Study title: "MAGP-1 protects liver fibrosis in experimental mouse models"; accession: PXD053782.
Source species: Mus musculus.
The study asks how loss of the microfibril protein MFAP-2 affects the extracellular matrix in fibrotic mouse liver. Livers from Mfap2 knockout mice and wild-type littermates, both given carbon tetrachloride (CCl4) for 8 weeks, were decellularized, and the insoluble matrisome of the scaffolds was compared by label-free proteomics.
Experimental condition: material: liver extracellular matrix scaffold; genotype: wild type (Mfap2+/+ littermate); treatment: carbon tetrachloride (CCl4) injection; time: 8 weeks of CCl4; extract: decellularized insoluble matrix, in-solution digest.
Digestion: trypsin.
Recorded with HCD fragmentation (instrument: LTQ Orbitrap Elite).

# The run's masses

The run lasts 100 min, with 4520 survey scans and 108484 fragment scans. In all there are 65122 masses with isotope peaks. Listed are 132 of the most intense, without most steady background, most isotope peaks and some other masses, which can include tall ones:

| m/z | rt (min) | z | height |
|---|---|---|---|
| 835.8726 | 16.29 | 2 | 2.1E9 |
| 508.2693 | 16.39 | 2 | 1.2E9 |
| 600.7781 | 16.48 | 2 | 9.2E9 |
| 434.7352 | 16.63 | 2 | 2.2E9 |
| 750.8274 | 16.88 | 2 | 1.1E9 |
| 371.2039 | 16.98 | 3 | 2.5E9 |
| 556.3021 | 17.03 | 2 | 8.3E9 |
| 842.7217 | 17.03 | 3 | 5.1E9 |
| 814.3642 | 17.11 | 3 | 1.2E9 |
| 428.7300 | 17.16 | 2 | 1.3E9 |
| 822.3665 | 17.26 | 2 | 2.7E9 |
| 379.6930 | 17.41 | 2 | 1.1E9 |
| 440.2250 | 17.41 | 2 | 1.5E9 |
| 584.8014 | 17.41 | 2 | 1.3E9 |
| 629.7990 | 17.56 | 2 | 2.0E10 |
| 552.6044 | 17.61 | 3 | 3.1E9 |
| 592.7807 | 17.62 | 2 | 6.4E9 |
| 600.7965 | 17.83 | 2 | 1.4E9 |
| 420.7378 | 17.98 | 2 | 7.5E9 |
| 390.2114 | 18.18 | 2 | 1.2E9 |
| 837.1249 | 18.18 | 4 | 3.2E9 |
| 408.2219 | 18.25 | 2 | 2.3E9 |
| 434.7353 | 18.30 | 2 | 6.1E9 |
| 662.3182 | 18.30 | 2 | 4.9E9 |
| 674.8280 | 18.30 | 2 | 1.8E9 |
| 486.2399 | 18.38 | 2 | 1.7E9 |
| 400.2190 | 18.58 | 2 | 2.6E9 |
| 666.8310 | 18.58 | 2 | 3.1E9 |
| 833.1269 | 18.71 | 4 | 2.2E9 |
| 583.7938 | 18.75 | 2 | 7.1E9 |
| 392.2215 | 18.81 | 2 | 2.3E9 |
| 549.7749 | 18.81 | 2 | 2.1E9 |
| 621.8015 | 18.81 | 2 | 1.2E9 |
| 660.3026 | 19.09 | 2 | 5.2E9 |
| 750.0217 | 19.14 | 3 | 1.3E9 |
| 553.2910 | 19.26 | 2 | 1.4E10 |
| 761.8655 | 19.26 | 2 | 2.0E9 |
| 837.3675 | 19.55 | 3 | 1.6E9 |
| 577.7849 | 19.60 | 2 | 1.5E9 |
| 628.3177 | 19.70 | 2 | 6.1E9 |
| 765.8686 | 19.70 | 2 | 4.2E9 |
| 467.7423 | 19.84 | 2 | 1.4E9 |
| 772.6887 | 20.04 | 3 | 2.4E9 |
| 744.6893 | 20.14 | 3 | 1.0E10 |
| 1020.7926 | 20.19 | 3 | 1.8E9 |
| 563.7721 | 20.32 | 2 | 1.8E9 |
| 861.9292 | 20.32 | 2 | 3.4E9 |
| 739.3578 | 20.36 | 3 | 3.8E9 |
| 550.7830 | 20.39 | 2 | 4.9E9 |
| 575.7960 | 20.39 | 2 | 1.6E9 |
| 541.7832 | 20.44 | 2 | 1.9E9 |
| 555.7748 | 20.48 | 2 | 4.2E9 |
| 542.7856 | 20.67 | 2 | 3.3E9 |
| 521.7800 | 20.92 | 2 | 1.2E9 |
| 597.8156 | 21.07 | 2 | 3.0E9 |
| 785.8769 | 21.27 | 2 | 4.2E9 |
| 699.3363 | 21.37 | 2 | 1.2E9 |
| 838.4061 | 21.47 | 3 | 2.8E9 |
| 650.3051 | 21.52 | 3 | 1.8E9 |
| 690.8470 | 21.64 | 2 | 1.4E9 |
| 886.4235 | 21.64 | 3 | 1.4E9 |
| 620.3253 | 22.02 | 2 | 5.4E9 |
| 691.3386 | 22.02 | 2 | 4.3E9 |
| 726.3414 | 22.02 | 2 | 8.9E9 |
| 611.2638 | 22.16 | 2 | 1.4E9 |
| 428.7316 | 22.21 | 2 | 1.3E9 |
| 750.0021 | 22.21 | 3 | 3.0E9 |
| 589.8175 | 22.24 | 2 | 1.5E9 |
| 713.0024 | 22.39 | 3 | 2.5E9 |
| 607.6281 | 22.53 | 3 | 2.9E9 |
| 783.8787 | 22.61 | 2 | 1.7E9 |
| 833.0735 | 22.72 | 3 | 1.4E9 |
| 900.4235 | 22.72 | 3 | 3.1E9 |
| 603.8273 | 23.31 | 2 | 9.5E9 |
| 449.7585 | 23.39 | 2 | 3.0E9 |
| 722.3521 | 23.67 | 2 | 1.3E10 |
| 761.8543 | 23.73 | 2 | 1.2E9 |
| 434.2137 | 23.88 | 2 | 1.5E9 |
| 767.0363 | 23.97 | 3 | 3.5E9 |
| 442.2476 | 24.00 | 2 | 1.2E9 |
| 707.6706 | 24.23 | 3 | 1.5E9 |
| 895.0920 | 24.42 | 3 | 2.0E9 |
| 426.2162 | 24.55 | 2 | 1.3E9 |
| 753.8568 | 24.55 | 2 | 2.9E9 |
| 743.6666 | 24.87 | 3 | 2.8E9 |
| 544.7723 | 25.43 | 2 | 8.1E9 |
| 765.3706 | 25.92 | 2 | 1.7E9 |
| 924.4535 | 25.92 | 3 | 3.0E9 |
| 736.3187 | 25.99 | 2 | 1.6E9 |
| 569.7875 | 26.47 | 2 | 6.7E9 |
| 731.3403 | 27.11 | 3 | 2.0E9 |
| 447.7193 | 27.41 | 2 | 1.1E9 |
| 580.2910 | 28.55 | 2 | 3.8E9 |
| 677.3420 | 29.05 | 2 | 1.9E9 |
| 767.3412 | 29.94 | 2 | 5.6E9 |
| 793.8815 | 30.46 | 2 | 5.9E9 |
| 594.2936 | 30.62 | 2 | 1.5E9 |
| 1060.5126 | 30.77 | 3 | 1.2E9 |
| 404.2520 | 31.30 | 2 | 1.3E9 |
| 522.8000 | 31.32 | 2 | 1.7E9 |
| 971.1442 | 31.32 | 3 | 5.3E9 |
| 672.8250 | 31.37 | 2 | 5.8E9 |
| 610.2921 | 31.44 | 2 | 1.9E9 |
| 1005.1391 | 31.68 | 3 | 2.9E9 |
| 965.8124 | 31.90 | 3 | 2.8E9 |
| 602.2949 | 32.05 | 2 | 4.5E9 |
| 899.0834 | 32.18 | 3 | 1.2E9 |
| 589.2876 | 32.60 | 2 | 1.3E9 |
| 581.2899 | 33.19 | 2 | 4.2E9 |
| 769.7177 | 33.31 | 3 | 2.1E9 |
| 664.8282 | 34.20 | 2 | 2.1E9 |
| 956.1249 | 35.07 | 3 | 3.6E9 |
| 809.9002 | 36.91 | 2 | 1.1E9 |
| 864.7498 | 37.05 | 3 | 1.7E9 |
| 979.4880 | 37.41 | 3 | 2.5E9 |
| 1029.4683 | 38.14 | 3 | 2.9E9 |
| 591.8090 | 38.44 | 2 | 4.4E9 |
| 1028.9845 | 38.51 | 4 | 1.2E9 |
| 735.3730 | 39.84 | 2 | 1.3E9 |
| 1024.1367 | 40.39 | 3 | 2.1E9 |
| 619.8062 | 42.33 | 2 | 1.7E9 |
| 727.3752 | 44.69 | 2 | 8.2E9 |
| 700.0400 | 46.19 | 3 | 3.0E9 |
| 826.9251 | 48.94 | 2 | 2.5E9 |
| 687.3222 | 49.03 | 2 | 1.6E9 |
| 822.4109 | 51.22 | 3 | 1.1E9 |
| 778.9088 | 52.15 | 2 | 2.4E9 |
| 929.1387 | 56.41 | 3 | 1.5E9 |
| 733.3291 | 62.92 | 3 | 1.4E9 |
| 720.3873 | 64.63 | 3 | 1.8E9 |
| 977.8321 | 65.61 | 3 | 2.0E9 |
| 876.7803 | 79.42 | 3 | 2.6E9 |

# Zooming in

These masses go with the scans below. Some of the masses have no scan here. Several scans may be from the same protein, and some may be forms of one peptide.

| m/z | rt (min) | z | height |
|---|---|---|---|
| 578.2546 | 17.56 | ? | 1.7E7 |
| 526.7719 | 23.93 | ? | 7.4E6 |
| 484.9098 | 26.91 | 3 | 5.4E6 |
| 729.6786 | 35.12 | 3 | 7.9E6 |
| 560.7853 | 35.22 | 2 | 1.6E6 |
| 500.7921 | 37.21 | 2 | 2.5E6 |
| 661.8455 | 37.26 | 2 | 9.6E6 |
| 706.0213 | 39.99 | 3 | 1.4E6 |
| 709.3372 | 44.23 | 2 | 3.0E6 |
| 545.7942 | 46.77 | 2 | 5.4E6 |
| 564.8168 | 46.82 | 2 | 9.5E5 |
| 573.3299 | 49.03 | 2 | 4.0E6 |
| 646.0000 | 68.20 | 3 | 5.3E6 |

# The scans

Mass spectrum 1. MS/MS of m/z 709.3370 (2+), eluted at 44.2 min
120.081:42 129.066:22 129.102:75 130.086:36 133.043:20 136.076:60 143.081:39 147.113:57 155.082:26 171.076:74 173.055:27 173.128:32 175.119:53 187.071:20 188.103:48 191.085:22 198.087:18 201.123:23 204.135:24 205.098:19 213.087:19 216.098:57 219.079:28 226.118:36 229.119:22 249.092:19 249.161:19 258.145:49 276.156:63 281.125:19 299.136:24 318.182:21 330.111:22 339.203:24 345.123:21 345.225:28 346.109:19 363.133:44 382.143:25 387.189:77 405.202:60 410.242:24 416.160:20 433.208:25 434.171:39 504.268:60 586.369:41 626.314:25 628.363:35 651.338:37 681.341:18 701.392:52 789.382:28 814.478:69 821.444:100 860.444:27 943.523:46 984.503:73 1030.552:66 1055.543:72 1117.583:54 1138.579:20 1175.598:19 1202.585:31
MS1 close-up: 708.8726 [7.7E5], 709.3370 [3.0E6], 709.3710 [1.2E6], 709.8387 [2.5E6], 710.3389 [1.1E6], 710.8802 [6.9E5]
Ion assignments:
imm. F: 120.081
y1-H2O: 129.102
y1-NH3: 130.086
imm. Y: 136.076
y1: 147.113
a2: 188.103
internal M(ox)A-CO: 191.085
b2-H2O: 198.087
internal VE-CO: 201.123
internal GF: 205.098
b2: 216.098
internal M(ox)A: 219.079
internal VE: 229.119
internal TM(ox): 249.092
y2-H2O: 258.145
y2: 276.156
b3-CH4SO: 299.136
internal IGF: 318.182
b3-H2O: 345.123
b3-NH3: 346.109
b3: 363.133
internal M(ox)AY: 382.143
y3-H2O: 387.189
y3: 405.202
b4-H2O: 416.160
internal GFVE: 433.208
b4: 434.171
y4: 504.268
y5: 651.338
y7: 821.444
y8: 984.503
y9: 1055.543
y10-CH4SO: 1138.579
y10: 1202.585
Ranking:
1. NTM(ox)AYIGFVEEK (prob. 0.98)
Protein: PDZ and LIM domain protein 5 (Pdlim5, Q8CI51)

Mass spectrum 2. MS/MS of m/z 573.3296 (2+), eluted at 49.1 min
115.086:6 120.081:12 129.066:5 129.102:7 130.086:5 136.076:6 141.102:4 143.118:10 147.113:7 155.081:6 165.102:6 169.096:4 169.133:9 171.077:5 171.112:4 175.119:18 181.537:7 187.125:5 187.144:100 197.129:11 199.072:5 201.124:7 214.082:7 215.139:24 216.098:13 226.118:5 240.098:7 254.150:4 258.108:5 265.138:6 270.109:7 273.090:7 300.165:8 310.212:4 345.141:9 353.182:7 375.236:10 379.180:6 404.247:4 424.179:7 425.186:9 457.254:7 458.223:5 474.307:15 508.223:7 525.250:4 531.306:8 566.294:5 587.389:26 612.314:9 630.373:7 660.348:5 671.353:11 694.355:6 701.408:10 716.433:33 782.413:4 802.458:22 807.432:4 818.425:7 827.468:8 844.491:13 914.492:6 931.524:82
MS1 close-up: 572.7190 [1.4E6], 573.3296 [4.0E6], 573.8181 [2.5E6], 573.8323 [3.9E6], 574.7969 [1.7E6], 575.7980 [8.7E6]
Ion assignments:
y1: 175.119
a2: 187.144
b2-H2O: 197.129
internal LS: 201.124
b2: 215.139
internal SQ: 216.098
internal QE-H2O: 240.098
internal QE: 258.108
internal SQE: 345.141
y3: 375.236
internal LSQE: 458.223
y4: 474.307
y5: 587.389
y6: 716.433
y7-NH3: 827.468
y7: 844.491
y8-NH3: 914.492
y8: 931.524
Ranking:
1. TLSQELVSLR (prob. 0.99)
Protein: Microtubule-associated tumor suppressor 1 homolog (Mtus1, Q5HZI1)
Probably mixed in: SSGLTAVWVAR, charge 2, m/z 573.82; its peaks: y4 531.306, y5 630.373, y6 701.408, y7 802.458

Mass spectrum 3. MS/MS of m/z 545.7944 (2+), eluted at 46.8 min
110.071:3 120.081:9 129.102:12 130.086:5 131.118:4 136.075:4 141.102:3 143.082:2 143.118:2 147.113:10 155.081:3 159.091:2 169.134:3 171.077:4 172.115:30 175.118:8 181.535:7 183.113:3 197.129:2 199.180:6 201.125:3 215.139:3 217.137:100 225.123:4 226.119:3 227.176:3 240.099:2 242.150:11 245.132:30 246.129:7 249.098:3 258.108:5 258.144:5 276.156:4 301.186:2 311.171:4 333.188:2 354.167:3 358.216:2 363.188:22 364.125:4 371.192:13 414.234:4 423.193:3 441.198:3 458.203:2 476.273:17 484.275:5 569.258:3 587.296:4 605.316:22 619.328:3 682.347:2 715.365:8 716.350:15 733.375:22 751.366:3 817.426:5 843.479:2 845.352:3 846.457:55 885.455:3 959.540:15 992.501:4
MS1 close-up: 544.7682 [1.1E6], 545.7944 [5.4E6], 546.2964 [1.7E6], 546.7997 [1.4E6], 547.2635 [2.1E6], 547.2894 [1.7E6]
Ion assignments:
y1-H2O: 129.102
y1-NH3: 130.086
y1: 147.113
internal LS-H2O: 183.113
internal LL-CO: 199.180
internal LS: 201.125
a2: 217.137
internal LL: 227.176
internal QE-H2O: 240.099
internal LQ: 242.150
b2: 245.132
internal QE: 258.108
y2-H2O: 258.144
y2: 276.156
b3: 358.216
y3: 363.188
internal LQE: 371.192
y4: 476.273
internal LLQE: 484.275
y5: 605.316
y6-H2O: 715.365
y6-NH3: 716.350
y6: 733.375
y7: 846.457
y8: 959.540
Ranking:
1. MLLQELSEK (prob. 0.99)
Protein: Optineurin (Optn, Q8K3K8)

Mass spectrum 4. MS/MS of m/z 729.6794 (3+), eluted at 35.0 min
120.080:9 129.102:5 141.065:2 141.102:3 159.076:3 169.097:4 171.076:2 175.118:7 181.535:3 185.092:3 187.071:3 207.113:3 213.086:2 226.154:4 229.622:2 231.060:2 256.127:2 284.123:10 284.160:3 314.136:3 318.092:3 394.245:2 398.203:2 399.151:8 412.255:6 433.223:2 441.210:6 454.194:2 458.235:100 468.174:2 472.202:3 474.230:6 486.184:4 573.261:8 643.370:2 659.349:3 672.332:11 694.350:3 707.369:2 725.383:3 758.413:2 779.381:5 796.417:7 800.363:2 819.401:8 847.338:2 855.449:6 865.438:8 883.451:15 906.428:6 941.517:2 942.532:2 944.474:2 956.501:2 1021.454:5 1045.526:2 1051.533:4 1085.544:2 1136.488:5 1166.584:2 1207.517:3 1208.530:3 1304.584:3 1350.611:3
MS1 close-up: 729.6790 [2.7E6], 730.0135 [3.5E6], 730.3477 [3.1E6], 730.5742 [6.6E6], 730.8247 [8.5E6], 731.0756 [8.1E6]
Ion assignments:
imm. F: 120.080
internal AS-H2O: 141.065
internal PA-CO: 141.102
internal AS: 159.076
internal PA: 169.097
y1: 175.118
internal PS: 185.092
internal AD: 187.071
internal PD: 213.086
b2: 226.154
y4^2: 229.622
internal DD: 231.060
internal ASP: 256.127
internal PAD: 284.123
internal PSV: 284.160
internal PDT: 314.136
internal DDS: 318.092
b4-H2O: 394.245
internal PADD: 399.151
b4: 412.255
b9-H2O^2: 433.223
y4-NH3: 441.210
y4: 458.235
internal PDTAS: 472.202
internal PADDS: 486.184
y5: 573.261
y6: 672.332
b7-H2O: 707.369
b7: 725.383
b8-NH3: 779.381
b8: 796.417
y7: 819.401
b9-H2O: 865.438
b9: 883.451
y8: 906.428
y9: 1021.454
b11: 1051.533
y10: 1136.488
b12: 1166.584
y11: 1207.517
y11+i: 1208.530
y12: 1304.584
b14-H2O: 1350.611
Ranking:
1. KPSVPDTASPADDSFVDPGER (prob. 0.99)
Protein: SH2/SH3 adapter protein Nck1 (Nck1, Q99M51)

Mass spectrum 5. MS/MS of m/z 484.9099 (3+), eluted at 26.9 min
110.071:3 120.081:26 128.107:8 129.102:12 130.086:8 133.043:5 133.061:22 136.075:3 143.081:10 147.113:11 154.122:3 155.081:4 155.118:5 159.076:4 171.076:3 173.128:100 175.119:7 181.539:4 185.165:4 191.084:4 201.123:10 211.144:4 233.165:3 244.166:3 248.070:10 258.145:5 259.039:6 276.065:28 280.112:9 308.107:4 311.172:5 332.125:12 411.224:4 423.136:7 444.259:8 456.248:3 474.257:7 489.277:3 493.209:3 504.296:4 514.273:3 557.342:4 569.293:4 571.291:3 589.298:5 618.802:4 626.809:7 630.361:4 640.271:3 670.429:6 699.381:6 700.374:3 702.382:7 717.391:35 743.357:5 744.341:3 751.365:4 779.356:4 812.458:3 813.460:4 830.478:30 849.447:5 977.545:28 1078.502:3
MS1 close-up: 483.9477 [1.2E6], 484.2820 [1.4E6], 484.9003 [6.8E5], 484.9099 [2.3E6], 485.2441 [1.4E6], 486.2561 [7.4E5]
Ion assignments:
imm. F: 120.081
y1-H2O: 129.102
y1-NH3: 130.086
imm. C(cam): 133.043
y1: 147.113
a2: 173.128
b2: 201.123
internal DC(cam)-CO: 248.070
y2-H2O: 258.145
internal DC(cam): 276.065
internal C(cam)F-CO: 280.112
internal C(cam)F: 308.107
internal DC(cam)F: 423.136
y4-H2O: 456.248
y4: 474.257
y8^2: 489.277
internal FISR: 504.296
y9^2: 569.293
b10^2: 589.298
y10^2: 626.809
y5: 630.361
y6-H2O: 699.381
y6-NH3: 700.374
y6: 717.391
y7-H2O: 812.458
y7-NH3: 813.460
y7: 830.478
y8: 977.545
Ranking:
1. TVDC(cam)FISRPTEK (prob. 0.99)
Protein: Gap junction beta-2 protein (Gjb2, Q00977) (or a close relative)

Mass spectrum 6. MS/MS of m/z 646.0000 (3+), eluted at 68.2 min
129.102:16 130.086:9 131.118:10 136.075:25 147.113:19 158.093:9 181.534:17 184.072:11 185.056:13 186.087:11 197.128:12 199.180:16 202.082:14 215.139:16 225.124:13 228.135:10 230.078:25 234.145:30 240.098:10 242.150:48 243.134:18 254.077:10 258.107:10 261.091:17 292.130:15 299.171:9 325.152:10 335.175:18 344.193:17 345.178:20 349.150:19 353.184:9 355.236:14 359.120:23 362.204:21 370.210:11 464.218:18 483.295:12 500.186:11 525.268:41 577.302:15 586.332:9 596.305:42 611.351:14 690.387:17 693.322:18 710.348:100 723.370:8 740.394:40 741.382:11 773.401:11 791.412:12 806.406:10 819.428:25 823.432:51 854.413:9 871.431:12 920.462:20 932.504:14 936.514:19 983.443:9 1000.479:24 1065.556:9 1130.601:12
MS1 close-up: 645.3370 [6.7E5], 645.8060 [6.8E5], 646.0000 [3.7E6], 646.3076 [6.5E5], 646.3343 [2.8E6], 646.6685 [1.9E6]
Ion assignments:
y1-H2O: 129.102
y1-NH3: 130.086
imm. Y: 136.075
y1: 147.113
internal NA-CO: 158.093
internal NA: 186.087
internal EL-CO: 215.139
b2-NH3: 225.124
internal LN: 228.135
y2: 234.145
internal QE-H2O: 240.098
b2: 242.150
internal EL: 243.134
internal QE: 258.107
internal EM: 261.091
internal YQ: 292.130
internal LNA: 299.171
y3-H2O: 344.193
y3-NH3: 345.178
internal NAY: 349.150
b3: 355.236
y3: 362.204
internal QLQ: 370.210
b4: 483.295
y4: 525.268
y5: 596.305
b5: 611.351
y6-NH3: 693.322
y6: 710.348
b6-NH3: 723.370
b6: 740.394
y7-NH3: 806.406
y7: 823.432
b7-NH3: 854.413
b7: 871.431
y8: 936.514
b8-NH3: 983.443
b8: 1000.479
y9: 1065.556
Ranking:
1. LQLQQEMELLNAYQSK (prob. 0.99)
Protein: Serine/threonine-protein kinase TAO3 (Taok3, Q8BYC6)

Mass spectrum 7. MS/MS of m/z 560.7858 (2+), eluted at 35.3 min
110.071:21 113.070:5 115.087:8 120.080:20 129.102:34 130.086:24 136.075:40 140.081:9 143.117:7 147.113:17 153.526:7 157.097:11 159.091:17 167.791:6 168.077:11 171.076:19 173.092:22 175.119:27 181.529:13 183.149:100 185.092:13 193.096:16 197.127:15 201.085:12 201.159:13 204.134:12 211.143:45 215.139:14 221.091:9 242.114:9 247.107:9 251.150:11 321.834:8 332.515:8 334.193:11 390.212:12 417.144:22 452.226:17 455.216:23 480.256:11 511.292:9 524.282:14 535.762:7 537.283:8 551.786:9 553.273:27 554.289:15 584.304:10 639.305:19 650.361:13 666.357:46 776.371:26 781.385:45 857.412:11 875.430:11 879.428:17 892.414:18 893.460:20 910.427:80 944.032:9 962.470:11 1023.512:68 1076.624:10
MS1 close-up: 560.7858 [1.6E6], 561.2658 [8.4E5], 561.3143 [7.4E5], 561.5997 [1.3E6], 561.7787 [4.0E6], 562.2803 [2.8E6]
Ion assignments:
imm. Y: 136.075
y1: 175.119
a2: 183.149
internal GY-CO: 193.096
internal LT-H2O: 197.127
b2: 211.143
internal LT: 215.139
internal GY: 221.091
y4: 452.226
b4: 455.216
parent-H2O^2: 551.786
y5: 553.273
y6: 666.357
y7: 781.385
y8-H2O: 892.414
y8: 910.427
y9: 1023.512
Ranking:
1. PLEDLTGGYR (prob. 0.99)
Protein: Optineurin (Optn, Q8K3K8)

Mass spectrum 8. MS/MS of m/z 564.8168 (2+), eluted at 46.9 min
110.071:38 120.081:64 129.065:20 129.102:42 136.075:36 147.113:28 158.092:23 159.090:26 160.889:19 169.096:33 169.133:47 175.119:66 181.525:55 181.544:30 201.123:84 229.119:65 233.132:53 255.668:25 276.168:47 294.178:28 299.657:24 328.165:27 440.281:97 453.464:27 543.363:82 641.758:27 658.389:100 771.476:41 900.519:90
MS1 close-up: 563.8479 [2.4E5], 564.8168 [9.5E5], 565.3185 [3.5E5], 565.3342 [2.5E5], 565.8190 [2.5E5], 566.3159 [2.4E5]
Ion assignments:
y1-NH3: 158.092
y1: 175.119
a2: 201.123
b2: 229.119
y5: 543.363
y6: 658.389
y7: 771.476
y8: 900.519
Ranking:
1. VEEIDAAILR (prob. 0.99)
Protein: Dystonin (Dst, Q91ZU6)

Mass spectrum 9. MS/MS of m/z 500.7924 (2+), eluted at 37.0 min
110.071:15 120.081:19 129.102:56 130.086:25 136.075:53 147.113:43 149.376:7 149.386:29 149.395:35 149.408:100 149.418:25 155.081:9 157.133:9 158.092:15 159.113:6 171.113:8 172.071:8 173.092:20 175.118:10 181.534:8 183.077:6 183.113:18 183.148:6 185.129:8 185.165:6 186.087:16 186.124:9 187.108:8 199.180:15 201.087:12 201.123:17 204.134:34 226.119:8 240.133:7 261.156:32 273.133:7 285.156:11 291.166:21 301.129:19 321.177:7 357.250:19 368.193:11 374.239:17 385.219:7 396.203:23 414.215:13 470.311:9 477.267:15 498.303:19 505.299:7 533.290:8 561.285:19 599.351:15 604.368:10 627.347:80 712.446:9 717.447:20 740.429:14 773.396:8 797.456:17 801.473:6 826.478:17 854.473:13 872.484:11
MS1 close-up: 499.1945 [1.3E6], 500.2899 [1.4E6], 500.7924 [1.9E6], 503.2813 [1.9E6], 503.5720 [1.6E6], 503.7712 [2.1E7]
Ion assignments:
y1-H2O: 129.102
y1-NH3: 130.086
y1: 147.113
y2-H2O: 186.124
y2-NH3: 187.108
y2: 204.134
b3-NH3: 368.193
y4: 374.239
b3: 385.219
a4: 470.311
b4: 498.303
a5: 599.351
b5: 627.347
b7: 797.456
a8: 826.478
b8: 854.473
Ranking:
1. LRDLEGIGK (prob. 0.95)
Protein: Dystonin (Dst, Q91ZU6)

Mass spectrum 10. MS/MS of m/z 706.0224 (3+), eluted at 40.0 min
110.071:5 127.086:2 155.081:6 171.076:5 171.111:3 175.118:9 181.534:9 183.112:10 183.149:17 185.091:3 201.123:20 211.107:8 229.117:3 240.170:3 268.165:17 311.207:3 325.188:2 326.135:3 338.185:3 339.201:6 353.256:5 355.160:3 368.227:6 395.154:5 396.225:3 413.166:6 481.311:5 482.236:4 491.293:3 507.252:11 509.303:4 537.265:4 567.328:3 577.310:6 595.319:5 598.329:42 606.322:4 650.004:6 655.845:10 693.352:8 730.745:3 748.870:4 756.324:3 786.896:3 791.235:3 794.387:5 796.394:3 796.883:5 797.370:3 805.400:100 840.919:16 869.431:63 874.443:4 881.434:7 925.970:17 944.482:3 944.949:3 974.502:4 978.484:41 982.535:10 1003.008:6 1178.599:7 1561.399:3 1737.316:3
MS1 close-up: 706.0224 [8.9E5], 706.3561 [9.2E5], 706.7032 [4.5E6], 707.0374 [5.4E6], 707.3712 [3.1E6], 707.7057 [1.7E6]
Ion assignments:
imm. H: 110.071
internal LG: 171.111
y1: 175.118
internal PS: 185.091
a2: 201.123
b2-H2O: 211.107
b2: 229.117
b3-H2O: 326.135
internal SIH: 338.185
b4-H2O: 413.166
y5: 507.252
y6: 606.322
y7: 693.352
y16^2: 786.896
y8: 794.387
b16-H2O^2: 796.394
b16^2: 805.400
y9: 881.434
y19^2: 944.482
y10: 978.484
y12: 1178.599
Ranking:
1. EVDSLGSIHSIPSTSVSTGSR (prob. 0.99)
Protein: Serine/threonine-protein kinase TAO3 (Taok3, Q8BYC6)

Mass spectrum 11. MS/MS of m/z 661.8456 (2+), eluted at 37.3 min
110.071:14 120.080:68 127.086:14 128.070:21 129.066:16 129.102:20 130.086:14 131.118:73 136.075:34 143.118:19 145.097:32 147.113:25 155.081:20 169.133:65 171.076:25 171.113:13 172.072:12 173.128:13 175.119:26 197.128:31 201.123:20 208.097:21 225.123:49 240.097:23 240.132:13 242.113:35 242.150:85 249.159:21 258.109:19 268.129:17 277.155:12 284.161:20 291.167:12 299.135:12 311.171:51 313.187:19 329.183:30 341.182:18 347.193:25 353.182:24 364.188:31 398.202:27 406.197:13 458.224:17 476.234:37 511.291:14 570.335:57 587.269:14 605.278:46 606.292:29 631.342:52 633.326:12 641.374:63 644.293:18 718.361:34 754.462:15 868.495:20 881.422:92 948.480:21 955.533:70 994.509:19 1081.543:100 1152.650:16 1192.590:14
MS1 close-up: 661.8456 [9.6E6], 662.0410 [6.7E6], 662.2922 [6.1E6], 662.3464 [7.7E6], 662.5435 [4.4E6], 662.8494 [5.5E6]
Ion assignments:
y1-H2O: 129.102
y1-NH3: 130.086
imm. Y: 136.075
y1: 147.113
b2-NH3: 225.123
b2: 242.150
b3-H2O: 311.171
b3: 329.183
y3: 347.193
internal SIY: 364.188
internal YIE: 406.197
y4-H2O: 458.224
y4: 476.234
y5-H2O: 587.269
y5: 605.278
y6: 718.361
y7: 881.422
y8: 994.509
y9: 1081.543
Ranking:
1. LQSIYIEEAEK (prob. 0.99)
Protein: Microtubule-associated tumor suppressor 1 homolog (Mtus1, Q5HZI1)

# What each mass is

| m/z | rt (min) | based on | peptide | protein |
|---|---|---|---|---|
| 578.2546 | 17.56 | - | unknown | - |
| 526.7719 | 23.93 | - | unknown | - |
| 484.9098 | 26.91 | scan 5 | TVDC(cam)FISRPTEK | Gjb2 (or a close relative) |
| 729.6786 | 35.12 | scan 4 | KPSVPDTASPADDSFVDPGER | Nck1 |
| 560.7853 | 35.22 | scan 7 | PLEDLTGGYR | Optn |
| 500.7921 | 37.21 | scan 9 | LRDLEGIGK | Dst |
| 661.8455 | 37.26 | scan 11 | LQSIYIEEAEK | Mtus1 |
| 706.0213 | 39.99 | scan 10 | EVDSLGSIHSIPSTSVSTGSR | Taok3 |
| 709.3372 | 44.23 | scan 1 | NTM(ox)AYIGFVEEK | Pdlim5 |
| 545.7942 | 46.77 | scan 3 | MLLQELSEK | Optn |
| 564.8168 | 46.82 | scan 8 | VEEIDAAILR | Dst |
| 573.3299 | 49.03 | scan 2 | TLSQELVSLR | Mtus1 |
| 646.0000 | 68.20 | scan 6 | LQLQQEMELLNAYQSK | Taok3 |

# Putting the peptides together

- Scans 2 and 11: 2 peptides of Microtubule-associated tumor suppressor 1 homolog (Mtus1, Q5HZI1). These scans cover residues 892-901 and 958-968 of its 1210 residues.
- Scans 3 and 7: 2 peptides of Optineurin (Optn, Q8K3K8). These scans cover residues 121-130 and 424-432 of its 584 residues.
- Scans 6 and 10: 2 peptides of Serine/threonine-protein kinase TAO3 (Taok3, Q8BYC6). These scans cover residues 340-360 and 800-815 of its 898 residues.
- Scans 8 and 9: 2 peptides of Dystonin (Dst, Q91ZU6). These scans cover residues 1281-1289 and 5642-5651 of its 7393 residues.